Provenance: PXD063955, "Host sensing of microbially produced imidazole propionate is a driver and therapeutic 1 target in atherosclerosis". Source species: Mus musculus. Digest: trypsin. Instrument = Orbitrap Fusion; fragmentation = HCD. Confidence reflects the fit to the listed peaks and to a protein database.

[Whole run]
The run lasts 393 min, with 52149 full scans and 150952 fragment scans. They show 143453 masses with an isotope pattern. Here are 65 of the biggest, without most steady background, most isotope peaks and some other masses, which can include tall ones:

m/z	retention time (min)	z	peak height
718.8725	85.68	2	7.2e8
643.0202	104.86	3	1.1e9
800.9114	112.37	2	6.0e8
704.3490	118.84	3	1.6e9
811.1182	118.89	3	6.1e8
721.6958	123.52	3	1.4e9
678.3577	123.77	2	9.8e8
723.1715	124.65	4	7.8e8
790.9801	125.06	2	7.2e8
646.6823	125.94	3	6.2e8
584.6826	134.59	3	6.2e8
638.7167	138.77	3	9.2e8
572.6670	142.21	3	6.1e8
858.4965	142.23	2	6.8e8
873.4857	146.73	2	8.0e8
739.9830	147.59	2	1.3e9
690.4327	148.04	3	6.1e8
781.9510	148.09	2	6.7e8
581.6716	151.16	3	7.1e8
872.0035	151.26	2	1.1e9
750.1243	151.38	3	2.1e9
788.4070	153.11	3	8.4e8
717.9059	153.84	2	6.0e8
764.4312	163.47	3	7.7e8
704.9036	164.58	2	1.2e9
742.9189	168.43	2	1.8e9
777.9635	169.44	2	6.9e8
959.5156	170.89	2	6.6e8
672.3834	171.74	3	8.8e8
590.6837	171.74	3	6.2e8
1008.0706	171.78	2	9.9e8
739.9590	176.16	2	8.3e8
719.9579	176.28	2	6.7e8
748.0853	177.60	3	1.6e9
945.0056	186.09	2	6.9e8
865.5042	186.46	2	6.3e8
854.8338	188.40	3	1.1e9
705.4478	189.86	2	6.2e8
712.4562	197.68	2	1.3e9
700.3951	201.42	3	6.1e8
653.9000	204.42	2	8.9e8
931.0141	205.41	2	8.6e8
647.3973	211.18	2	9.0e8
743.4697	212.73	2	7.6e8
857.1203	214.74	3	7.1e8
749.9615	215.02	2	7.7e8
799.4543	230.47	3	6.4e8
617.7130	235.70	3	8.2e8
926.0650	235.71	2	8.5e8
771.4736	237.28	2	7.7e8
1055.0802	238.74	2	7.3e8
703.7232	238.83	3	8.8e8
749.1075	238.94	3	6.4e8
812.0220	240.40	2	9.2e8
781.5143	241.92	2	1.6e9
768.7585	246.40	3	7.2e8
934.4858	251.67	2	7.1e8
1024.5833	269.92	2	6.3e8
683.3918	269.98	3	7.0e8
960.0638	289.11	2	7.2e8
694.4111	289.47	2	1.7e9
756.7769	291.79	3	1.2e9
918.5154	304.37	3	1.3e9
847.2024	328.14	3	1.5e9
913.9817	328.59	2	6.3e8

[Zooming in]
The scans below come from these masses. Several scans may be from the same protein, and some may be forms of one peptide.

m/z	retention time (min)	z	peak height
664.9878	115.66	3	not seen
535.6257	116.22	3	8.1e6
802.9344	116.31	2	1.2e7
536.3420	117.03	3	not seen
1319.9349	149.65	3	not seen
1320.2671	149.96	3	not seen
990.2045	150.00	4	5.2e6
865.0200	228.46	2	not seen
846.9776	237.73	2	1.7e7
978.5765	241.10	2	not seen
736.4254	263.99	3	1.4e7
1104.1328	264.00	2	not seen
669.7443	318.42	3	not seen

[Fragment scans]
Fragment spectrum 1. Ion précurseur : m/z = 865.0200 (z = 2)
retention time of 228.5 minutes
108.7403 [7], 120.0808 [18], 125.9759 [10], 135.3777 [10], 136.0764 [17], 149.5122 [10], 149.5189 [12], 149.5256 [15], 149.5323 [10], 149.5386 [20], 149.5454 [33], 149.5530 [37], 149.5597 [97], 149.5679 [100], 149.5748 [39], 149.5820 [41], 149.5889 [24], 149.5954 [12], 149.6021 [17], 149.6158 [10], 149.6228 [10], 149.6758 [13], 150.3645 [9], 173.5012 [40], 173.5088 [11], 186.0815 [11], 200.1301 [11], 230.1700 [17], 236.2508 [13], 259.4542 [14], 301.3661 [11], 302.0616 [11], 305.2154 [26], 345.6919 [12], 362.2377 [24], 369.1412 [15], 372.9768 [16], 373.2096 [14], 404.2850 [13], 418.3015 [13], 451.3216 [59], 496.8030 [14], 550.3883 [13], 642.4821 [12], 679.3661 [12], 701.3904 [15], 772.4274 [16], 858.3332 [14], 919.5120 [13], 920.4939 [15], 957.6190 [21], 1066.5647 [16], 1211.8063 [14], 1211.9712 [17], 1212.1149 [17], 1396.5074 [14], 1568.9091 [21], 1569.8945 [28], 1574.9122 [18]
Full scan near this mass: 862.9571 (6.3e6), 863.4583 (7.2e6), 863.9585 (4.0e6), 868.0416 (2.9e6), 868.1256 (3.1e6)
Peak annotations:
mz,ion
451.3216,y1
550.3883,y2
957.6190,y5
362.2377,b1
701.3904,b4
772.4274,b5
1066.5647,b7
120.0808,imm F
305.2154,cleaved tag
Suggested sequence: [+304.2071]-GPQNAFFLVK[+304.2071], 99%

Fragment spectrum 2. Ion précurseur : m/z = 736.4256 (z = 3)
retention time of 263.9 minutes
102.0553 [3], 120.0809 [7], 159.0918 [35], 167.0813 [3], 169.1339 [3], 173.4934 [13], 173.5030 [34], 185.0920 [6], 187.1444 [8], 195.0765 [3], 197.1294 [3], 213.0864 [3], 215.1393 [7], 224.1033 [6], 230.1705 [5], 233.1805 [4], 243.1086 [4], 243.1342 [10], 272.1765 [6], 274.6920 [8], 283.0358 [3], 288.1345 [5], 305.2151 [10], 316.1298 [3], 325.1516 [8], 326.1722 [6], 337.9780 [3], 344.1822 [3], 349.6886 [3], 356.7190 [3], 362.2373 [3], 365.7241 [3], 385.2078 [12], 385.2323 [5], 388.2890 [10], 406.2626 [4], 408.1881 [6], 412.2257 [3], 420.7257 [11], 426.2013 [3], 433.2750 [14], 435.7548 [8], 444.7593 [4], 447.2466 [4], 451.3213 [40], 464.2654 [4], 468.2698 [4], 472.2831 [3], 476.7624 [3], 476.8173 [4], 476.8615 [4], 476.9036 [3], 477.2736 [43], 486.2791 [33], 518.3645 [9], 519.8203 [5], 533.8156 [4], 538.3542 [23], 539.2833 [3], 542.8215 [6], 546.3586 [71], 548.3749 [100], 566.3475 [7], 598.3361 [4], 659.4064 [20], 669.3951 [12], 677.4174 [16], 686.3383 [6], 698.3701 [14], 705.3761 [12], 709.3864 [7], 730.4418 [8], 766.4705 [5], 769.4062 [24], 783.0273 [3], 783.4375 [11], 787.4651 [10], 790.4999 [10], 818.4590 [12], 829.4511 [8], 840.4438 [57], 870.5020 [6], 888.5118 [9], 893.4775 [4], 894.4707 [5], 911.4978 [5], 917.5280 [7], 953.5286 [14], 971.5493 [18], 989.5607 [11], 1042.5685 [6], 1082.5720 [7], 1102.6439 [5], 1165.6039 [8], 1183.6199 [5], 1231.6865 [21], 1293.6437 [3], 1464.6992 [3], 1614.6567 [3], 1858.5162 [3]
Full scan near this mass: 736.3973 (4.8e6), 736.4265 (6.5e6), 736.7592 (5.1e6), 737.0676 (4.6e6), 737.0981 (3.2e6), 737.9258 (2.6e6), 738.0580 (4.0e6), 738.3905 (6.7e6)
Peak annotations:
mz,ion
451.3213,y1
548.3749,y2
274.6920,y2²⁺
677.4174,y3
790.4999,y4
362.2373,b1
433.2750,b2
546.3586,b3
730.4418,b5
787.4651,b6
888.5118,b7
989.5607,b8
1102.6439,b9
1231.6865,b10
659.4064,y3-H2O
870.5020,b7-H2O
971.5493,b8-H2O
518.3645,a3
326.1722,internal TIE-H2O
344.1822,internal TIE
102.0553,imm E
159.0918,imm W
305.2151,cleaved tag
Suggested sequence: [+304.2071]-GALPSGTTIEWLEPK[+304.2071], 99%

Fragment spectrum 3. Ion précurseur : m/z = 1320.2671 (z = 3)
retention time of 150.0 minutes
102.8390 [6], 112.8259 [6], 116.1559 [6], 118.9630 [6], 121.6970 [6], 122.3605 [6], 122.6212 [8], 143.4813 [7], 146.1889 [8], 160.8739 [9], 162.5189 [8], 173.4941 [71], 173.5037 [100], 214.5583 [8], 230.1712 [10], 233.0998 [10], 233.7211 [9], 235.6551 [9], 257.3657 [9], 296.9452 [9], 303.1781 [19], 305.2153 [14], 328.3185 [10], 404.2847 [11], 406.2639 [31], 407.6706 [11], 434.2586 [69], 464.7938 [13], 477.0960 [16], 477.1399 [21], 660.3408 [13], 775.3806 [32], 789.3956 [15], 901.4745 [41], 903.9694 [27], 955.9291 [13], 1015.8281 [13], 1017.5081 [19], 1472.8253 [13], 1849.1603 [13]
Peak annotations:
mz,ion
303.1781,y2
901.4745,y8
903.9694,y13²⁺
434.2586,b1
775.3806,b4
406.2639,a1
305.2153,cleaved tag
Suggested sequence: [+304.2071]-EPEDINADDEVEDTC[+57.0215]DNK[+304.2071]EDDLGAVEEQR at M+1, 35%; [+304.2071]-EPEDIN[+0.9840]ADDEVEDTC[+57.0215]DNK[+304.2071]EDDLGAVEEQR, 20%

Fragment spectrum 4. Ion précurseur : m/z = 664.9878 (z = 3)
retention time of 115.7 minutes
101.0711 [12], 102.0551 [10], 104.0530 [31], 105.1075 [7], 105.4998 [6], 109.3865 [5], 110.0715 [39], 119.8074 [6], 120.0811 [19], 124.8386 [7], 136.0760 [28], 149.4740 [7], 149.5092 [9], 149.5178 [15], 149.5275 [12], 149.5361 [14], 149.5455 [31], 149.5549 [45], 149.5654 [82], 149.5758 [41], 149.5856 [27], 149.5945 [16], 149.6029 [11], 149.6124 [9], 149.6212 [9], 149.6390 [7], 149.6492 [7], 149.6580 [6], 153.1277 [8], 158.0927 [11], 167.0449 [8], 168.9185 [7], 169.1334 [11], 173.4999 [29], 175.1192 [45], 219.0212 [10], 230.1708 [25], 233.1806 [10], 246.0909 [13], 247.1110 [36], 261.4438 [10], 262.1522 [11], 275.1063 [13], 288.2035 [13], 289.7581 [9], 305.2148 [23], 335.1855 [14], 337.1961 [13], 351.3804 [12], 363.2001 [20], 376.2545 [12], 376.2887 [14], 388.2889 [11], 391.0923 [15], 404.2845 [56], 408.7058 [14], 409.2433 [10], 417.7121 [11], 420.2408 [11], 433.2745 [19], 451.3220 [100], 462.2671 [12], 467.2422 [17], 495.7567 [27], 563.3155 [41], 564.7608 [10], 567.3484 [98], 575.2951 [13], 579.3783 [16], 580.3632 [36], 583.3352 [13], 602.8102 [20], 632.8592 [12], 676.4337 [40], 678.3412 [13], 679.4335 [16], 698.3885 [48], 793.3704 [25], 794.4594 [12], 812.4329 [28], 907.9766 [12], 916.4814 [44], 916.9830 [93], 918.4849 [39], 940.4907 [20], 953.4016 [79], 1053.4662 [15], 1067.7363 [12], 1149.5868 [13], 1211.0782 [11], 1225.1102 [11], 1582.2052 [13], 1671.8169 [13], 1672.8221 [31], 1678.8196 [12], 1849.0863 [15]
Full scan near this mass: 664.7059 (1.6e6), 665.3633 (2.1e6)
Peak annotations:
mz,ion
175.1192,y1
262.1522,y2
363.2001,y3
462.2671,y4
563.3155,y5
678.3412,y6
793.3704,y7
953.4016,y8
404.2845,b1
567.3484,b2
698.3885,b3
812.4329,b4
940.4907,b5
158.0927,y1-NH3
376.2887,a1
391.0923,internal C[+57.0215]DD
101.0711,imm Q
104.0530,imm M
136.0760,imm Y
305.2148,cleaved tag
Suggested sequence: [+304.2071]-VYMNQVC[+57.0215]DDTVTSR at M+1, 99%

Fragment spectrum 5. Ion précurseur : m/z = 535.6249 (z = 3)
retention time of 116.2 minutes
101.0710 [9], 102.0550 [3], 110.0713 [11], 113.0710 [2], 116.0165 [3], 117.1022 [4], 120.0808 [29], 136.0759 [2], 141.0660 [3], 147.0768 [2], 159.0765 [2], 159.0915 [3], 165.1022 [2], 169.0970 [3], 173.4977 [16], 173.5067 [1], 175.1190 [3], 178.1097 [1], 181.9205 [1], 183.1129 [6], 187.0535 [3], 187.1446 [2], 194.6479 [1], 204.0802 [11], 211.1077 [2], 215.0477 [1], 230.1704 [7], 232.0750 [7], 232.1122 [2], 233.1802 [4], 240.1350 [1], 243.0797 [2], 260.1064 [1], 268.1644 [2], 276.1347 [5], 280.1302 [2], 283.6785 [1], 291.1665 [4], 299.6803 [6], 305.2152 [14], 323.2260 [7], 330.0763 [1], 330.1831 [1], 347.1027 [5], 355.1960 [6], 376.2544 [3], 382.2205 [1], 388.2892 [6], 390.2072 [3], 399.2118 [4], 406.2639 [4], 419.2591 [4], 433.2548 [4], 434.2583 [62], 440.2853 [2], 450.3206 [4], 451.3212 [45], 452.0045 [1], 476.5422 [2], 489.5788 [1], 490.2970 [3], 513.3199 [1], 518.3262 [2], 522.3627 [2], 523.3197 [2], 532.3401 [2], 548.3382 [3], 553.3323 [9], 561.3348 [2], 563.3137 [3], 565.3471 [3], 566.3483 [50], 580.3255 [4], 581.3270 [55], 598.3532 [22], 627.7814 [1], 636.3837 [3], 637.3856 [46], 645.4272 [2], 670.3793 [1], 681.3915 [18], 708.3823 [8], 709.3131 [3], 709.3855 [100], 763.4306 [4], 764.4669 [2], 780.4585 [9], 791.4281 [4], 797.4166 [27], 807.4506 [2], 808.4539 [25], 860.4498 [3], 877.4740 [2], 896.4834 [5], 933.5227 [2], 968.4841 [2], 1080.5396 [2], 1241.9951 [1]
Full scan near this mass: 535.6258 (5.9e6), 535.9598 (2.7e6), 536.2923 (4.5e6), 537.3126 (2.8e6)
Peak annotations:
mz,ion
451.3212,y1
566.3483,y2
283.6785,y2²⁺
637.3856,y3
797.4166,y4
399.2118,y4²⁺
896.4834,y5
434.2583,b1
581.3270,b2
709.3855,b3
808.4539,b4
968.4841,b5
548.3382,y2-H2O
390.2072,y4-H2O²⁺
563.3137,b2-H2O
791.4281,b4-NH3
406.2639,a1
553.3323,a2
681.3915,a3
780.4585,a4
204.0802,internal C[+57.0215]A-CO
232.0750,internal C[+57.0215]A
232.1122,internal VC[+57.0215]-CO
260.1064,internal VC[+57.0215]
276.1347,internal FQ
347.1027,internal C[+57.0215]AD
101.0710,imm Q
102.0550,imm E
120.0808,imm F
305.2152,cleaved tag
Suggested sequence: [+304.2071]-EFQVC[+57.0215]ADK[+304.2071], 99%

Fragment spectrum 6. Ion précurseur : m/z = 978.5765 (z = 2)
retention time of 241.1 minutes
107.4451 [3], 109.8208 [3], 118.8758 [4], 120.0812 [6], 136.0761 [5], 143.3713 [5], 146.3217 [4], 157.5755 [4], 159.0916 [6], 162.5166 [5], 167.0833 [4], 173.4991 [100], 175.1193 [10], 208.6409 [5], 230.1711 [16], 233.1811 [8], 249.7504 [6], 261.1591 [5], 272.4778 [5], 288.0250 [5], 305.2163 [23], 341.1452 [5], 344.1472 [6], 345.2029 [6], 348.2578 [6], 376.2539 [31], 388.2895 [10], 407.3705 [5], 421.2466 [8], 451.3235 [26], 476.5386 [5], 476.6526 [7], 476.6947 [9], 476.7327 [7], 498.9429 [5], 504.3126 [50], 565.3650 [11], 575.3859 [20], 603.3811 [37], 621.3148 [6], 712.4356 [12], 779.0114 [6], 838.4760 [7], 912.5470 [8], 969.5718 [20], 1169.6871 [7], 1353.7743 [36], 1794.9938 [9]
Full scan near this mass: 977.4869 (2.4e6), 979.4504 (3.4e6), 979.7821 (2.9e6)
Peak annotations:
mz,ion
451.3235,y1
565.3650,y2
712.4356,y3
912.5470,y5
969.5718,y6
1169.6871,y8
1353.7743,y10
376.2539,b1
504.3126,b2
603.3811,b3
348.2578,a1
575.3859,a3
261.1591,internal LF
120.0812,imm F
305.2163,cleaved tag
Suggested sequence: [+304.2071]-AQVPSSLGSLFNK[+304.2071], 99%

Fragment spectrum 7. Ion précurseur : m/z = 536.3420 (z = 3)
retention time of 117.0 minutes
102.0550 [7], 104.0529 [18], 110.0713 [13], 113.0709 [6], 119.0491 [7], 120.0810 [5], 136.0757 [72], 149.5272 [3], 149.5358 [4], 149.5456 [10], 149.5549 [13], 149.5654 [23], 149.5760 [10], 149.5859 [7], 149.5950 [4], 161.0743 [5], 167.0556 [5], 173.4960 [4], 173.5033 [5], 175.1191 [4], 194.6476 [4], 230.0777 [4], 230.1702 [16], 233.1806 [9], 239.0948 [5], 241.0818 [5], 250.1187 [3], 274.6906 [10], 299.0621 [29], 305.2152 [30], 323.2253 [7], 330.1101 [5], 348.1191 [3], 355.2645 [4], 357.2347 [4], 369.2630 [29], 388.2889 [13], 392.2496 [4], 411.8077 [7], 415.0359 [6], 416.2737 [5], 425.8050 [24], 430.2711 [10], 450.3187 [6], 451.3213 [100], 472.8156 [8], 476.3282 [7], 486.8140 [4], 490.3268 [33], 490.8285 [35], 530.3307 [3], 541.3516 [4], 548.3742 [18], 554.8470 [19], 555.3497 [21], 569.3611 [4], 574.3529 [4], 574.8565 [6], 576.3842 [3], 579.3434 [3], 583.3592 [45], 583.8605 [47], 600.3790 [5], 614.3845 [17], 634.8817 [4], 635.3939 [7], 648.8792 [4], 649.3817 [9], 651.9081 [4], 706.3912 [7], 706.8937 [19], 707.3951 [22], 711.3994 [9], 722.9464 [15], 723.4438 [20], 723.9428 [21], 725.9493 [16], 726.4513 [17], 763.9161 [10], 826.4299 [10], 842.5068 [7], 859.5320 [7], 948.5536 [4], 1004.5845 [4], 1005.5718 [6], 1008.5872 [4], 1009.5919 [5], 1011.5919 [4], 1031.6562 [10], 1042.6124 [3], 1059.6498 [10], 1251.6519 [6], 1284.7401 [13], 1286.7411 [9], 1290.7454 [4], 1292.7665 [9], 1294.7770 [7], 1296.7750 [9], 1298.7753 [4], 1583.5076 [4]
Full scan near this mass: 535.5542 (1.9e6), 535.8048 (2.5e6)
Peak annotations:
mz,ion
451.3213,y1
548.3742,y2
274.6906,y2²⁺
859.5320,b5
430.2711,b5²⁺
486.8140,b6²⁺
1059.6498,b7
530.3307,b7²⁺
600.3790,b3-NH3
357.2347,b4-NH3²⁺
842.5068,b5-NH3
1031.6562,a7
102.0550,imm E
305.2152,cleaved tag
Suggested sequence: [+304.2071]-RVGLELSPK[+304.2071], 90%

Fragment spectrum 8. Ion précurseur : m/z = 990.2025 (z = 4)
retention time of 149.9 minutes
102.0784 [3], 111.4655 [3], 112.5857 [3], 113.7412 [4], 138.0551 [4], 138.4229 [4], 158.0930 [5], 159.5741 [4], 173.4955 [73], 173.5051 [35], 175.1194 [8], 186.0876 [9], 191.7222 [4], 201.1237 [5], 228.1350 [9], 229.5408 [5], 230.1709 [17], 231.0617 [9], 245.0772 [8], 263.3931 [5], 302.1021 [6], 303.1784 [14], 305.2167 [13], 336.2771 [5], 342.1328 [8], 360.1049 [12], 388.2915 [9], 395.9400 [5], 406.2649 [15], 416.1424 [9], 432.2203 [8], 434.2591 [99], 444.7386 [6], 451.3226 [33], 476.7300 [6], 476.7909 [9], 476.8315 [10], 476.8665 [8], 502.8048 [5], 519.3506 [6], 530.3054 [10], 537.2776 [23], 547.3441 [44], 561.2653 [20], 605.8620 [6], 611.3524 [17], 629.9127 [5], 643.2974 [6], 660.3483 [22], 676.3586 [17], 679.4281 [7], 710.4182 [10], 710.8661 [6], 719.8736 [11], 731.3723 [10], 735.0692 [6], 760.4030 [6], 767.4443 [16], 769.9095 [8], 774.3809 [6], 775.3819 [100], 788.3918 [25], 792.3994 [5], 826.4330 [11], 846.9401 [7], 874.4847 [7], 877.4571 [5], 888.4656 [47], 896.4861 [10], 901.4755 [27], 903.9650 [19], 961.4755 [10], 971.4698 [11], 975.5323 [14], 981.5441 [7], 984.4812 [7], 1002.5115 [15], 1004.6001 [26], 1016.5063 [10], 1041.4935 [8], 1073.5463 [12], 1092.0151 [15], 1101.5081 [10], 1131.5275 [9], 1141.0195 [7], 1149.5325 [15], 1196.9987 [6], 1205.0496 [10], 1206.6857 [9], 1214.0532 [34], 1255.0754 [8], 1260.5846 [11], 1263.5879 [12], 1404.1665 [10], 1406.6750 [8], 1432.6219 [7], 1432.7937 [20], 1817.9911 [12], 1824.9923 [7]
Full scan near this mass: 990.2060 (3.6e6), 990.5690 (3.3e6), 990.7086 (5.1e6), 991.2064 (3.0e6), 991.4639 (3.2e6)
Peak annotations:
mz,ion
175.1194,y1
303.1784,y2
432.2203,y3
561.2653,y4
731.3723,y6
788.3918,y7
901.4755,y8
1016.5063,y9
1131.5275,y10
1260.5846,y11
846.9401,y12²⁺
903.9650,y13²⁺
961.4755,y14²⁺
1041.4935,y15²⁺
1092.0151,y16²⁺
1149.5325,y17²⁺
1214.0532,y18²⁺
1263.5879,y19²⁺
434.2591,b1
660.3483,b3
775.3819,b4
888.4656,b5
1002.5115,b6
1073.5463,b7
158.0930,y1-NH3
1141.0195,y17-NH3²⁺
1205.0496,y18-H2O²⁺
1255.0754,y19-NH3²⁺
406.2649,a1
186.0876,internal NA
228.1350,internal IN
231.0617,internal DD
245.0772,internal ED
342.1328,internal PED
360.1049,internal DDE
416.1424,internal NADD
305.2167,cleaved tag
Suggested sequence: [+304.2071]-EPEDINADDEVEDTC[+57.0215]DNK[+304.2071]EDDLGAVEEQR, 99%
Another precursor seems to contribute: [+304.2071]-EIPETTPVEEVK[+304.2071] (2+, m/z 990.06): y1 451.3226, b2 547.3441, y3 679.4281, b5 874.4847, b6 975.5323, y6 1004.6001, y8 1206.6857, y10 1432.7937

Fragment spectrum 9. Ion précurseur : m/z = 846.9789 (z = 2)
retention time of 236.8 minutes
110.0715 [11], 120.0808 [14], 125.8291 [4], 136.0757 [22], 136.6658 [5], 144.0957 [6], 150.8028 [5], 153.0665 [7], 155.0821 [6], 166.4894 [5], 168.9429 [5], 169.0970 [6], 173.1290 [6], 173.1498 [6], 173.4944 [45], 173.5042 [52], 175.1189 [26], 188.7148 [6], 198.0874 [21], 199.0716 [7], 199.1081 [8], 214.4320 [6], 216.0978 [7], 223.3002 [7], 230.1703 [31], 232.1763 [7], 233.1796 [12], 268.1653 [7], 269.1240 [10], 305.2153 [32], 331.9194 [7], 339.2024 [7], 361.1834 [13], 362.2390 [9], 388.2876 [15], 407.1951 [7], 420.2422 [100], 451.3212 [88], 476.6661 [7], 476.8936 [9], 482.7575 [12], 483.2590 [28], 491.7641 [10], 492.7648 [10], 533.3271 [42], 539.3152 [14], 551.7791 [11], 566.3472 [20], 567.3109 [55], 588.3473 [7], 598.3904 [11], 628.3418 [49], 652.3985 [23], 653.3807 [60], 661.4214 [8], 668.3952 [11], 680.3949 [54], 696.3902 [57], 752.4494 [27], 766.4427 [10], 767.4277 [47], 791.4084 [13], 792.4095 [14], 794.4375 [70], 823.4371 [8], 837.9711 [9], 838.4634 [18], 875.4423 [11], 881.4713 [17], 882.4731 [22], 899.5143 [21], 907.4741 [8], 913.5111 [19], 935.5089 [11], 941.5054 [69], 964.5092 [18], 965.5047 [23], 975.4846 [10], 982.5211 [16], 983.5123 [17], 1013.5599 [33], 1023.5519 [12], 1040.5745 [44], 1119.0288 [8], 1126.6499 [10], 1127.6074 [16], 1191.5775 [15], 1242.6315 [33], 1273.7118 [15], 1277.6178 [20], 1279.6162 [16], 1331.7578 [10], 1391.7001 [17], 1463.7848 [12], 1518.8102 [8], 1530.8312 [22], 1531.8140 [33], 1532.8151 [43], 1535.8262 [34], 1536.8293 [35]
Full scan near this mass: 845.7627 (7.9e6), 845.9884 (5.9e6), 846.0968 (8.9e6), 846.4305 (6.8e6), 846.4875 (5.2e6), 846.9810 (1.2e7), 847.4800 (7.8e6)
Peak annotations:
mz,ion
451.3212,y1
566.3472,y2
653.3807,y3
752.4494,y4
899.5143,y5
1013.5599,y6
1126.6499,y7
1273.7118,y8
420.2422,b1
567.3109,b2
680.3949,b3
794.4375,b4
941.5054,b5
1040.5745,b6
1127.6074,b7
1242.6315,b8
1023.5519,b6-NH3
539.3152,a2
652.3985,a3
766.4427,a4
913.5111,a5
837.9711,p-H2O²⁺
838.4634,p-NH3²⁺
120.0808,imm F
305.2153,cleaved tag
Suggested sequence: [+304.2071]-DFINFVSDK[+304.2071], 99%
Another precursor seems to contribute: [+304.2071]-DLYANTVLSGGTTM[+15.9949]YPGIADR (3+, m/z 845.76): y1 175.1189, y3 361.1834, b2 533.3271, y6 628.3418, b3 696.3902, b4 767.4277, y7 791.4084, b5 881.4713, b6 982.5211

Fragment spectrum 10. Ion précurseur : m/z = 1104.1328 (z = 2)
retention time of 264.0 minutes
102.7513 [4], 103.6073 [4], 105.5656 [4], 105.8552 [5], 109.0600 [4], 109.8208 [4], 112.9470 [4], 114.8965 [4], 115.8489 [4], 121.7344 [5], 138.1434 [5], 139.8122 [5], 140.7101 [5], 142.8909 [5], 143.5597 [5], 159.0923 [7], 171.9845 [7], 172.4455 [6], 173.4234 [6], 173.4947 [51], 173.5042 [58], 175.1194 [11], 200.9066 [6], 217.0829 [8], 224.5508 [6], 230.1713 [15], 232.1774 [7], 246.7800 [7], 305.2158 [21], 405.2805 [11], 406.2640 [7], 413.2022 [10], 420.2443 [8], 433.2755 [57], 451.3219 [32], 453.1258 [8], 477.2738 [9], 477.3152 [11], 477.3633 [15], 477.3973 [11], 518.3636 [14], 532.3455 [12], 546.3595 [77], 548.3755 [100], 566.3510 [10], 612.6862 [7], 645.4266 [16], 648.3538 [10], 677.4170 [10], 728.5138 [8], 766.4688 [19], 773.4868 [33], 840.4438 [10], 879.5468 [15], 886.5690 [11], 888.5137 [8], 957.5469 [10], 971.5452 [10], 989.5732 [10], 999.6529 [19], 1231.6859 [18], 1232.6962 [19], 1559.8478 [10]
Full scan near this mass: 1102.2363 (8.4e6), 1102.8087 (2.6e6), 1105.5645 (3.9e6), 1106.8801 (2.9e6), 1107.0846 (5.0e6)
Same neutral mass as scan 2, at another charge and at about the same time. Recurring here: scan 2's b2, b3, b7, b10, y1, y2 and y3.
Peak annotations:
mz,ion
451.3219,y1
548.3755,y2
677.4170,y3
433.2755,b2
546.3595,b3
888.5137,b7
1231.6859,b10
971.5452,b8-H2O
405.2805,a2
518.3636,a3
159.0923,imm W
305.2158,cleaved tag
1232.6962,b10 M+1
Suggested sequence: [+304.2071]-GALPSGTTIEWLEPK[+304.2071], 99%

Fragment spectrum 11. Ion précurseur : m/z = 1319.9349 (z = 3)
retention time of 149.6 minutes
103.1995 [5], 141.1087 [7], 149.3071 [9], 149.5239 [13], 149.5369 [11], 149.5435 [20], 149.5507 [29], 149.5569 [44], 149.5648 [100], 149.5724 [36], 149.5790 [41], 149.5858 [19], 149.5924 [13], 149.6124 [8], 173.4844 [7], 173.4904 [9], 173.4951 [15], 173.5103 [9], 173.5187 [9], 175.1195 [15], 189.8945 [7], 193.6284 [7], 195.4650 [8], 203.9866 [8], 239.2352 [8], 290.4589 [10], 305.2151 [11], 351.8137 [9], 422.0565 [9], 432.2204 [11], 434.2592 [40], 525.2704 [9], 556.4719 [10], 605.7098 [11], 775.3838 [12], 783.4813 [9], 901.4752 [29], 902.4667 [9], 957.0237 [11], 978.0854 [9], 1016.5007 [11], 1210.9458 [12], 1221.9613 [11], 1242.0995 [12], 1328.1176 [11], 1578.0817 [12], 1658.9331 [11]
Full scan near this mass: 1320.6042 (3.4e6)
The same neutral mass as scan 8, at another charge and at about the same time. The peaks in common include scan 8's b1, b4, y1, y3, y8 and y9.
Peak annotations:
mz,ion
175.1195,y1
432.2204,y3
901.4752,y8
1016.5007,y9
1328.1176,y20²⁺
434.2592,b1
775.3838,b4
305.2151,cleaved tag
Suggested sequence: [+304.2071]-EPEDINADDEVEDTC[+57.0215]DNK[+304.2071]EDDLGAVEEQR, 90%

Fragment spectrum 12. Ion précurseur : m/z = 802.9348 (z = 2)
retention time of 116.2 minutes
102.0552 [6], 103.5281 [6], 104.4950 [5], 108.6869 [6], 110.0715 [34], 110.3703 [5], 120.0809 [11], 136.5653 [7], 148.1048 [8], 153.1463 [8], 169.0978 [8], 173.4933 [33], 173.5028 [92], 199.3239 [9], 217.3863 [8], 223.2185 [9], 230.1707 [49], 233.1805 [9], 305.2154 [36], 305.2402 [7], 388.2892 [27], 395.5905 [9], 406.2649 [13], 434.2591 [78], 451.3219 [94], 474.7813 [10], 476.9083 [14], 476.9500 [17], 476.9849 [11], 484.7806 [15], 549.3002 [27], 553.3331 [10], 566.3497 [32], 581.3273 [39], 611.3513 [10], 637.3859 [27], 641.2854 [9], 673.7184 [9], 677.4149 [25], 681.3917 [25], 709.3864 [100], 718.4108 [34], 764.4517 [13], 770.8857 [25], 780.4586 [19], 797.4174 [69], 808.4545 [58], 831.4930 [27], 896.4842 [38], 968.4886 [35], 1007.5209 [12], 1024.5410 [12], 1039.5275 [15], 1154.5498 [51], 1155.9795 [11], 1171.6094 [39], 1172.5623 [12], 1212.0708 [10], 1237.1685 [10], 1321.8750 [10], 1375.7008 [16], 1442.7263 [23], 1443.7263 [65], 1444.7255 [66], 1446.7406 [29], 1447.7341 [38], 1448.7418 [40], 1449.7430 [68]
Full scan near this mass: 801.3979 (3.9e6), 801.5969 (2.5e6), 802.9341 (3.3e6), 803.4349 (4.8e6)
The same neutral mass as scan 5, at another charge and at about the same time. Shared peaks include scan 5's b3, b4, b5, y1, y2, y3, y4 and y5.
Peak annotations:
mz,ion
451.3219,y1
566.3497,y2
637.3859,y3
797.4174,y4
896.4842,y5
1024.5410,y6
1171.6094,y7
434.2591,b1
581.3273,b2
709.3864,b3
808.4545,b4
968.4886,b5
1039.5275,b6
1154.5498,b7
1007.5209,y6-NH3
406.2649,a1
553.3331,a2
681.3917,a3
780.4586,a4
102.0552,imm E
120.0809,imm F
305.2154,cleaved tag
Suggested sequence: [+304.2071]-EFQVC[+57.0215]ADK[+304.2071], 99%

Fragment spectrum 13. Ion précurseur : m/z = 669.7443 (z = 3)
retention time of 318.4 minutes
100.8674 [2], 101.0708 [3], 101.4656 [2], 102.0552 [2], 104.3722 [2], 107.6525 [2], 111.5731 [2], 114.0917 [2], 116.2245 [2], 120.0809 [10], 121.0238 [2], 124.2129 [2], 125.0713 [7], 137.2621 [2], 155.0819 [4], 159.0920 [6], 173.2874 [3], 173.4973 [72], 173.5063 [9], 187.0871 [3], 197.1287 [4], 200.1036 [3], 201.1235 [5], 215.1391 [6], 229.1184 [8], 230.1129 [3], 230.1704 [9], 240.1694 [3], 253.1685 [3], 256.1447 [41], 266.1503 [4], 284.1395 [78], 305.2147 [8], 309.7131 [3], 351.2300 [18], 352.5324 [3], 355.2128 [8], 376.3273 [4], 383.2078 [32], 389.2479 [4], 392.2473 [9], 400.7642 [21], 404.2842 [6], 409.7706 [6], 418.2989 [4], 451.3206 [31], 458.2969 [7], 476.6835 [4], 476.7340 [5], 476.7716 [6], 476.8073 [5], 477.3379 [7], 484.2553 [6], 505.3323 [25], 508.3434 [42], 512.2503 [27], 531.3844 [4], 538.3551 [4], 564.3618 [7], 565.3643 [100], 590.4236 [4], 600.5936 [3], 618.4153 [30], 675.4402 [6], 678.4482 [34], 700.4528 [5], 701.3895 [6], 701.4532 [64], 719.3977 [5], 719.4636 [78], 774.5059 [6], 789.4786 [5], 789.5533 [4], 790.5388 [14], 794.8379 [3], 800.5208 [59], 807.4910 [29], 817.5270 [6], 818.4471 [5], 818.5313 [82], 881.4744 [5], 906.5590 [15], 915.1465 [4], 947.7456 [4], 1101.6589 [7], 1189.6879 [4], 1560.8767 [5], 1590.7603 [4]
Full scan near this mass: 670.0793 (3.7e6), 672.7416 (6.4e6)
Peak annotations:
mz,ion
451.3206,y1
508.3434,y2
565.3643,y3
678.4482,y4
807.4910,y5
906.5590,y6
1189.6879,y8
392.2473,b1
505.3323,b2
618.4153,b3
719.4636,b4
818.5313,b5
1101.6589,b7
789.4786,y5-H2O
701.4532,b4-H2O
800.5208,b5-H2O
477.3379,a2
590.4236,a3
790.5388,a5
197.1287,internal VP
201.1235,internal TV
215.1391,internal LT
229.1184,internal VE
256.1447,internal PW-CO
284.1395,internal PW
383.2078,internal VPW
484.2553,internal TVPW
512.2503,internal PWVE
102.0552,imm E
159.0920,imm W
305.2147,cleaved tag
Suggested sequence: [+304.2071]-SILTVPWVELGGK[+304.2071], 99%

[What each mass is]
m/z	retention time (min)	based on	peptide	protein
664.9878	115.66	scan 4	[+304.2071]-VYMNQVC[+57.0215]DDTVTSR at M+1	Armcx3
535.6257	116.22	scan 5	[+304.2071]-EFQVC[+57.0215]ADK[+304.2071]	Armcx3
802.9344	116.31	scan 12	[+304.2071]-EFQVC[+57.0215]ADK[+304.2071]	Armcx3
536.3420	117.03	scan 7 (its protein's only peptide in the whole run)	[+304.2071]-RVGLELSPK[+304.2071]	Setd6 (rests on one peptide)
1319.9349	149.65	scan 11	[+304.2071]-EPEDINADDEVEDTC[+57.0215]DNK[+304.2071]EDDLGAVEEQR	Osbpl11
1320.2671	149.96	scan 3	[+304.2071]-EPEDINADDEVEDTC[+57.0215]DNK[+304.2071]EDDLGAVEEQR at M+1 (only a guess)	Osbpl11, if the peptide is right
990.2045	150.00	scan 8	[+304.2071]-EPEDINADDEVEDTC[+57.0215]DNK[+304.2071]EDDLGAVEEQR	Osbpl11
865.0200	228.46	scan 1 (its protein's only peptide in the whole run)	[+304.2071]-GPQNAFFLVK[+304.2071]	Tead1 (rests on one peptide)
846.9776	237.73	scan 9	[+304.2071]-DFINFVSDK[+304.2071]	Tmx1
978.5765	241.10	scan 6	[+304.2071]-AQVPSSLGSLFNK[+304.2071]	Armcx3
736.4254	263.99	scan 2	[+304.2071]-GALPSGTTIEWLEPK[+304.2071]	Osbpl11
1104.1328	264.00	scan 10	[+304.2071]-GALPSGTTIEWLEPK[+304.2071]	Osbpl11
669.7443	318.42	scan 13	[+304.2071]-SILTVPWVELGGK[+304.2071]	Osbpl11 (or a close relative)

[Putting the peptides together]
- Scans 2, 8, 10, 11 and 13: 3 peptides of Oxysterol-binding protein (Osbpl11, G5E8A0). These scans cover residues 296-310, 350-378 and 585-597 of its 757 residues. 1 of the peptides could also come from a close relative. Scan 3 may belong here too.
- Scans 4, 5, 6 and 12: 3 peptides of Armadillo repeat-containing X-linked protein 3 (Armcx3, Q8BHS6). These scans cover residues 202-215, 283-295 and 339-346 of its 379 residues.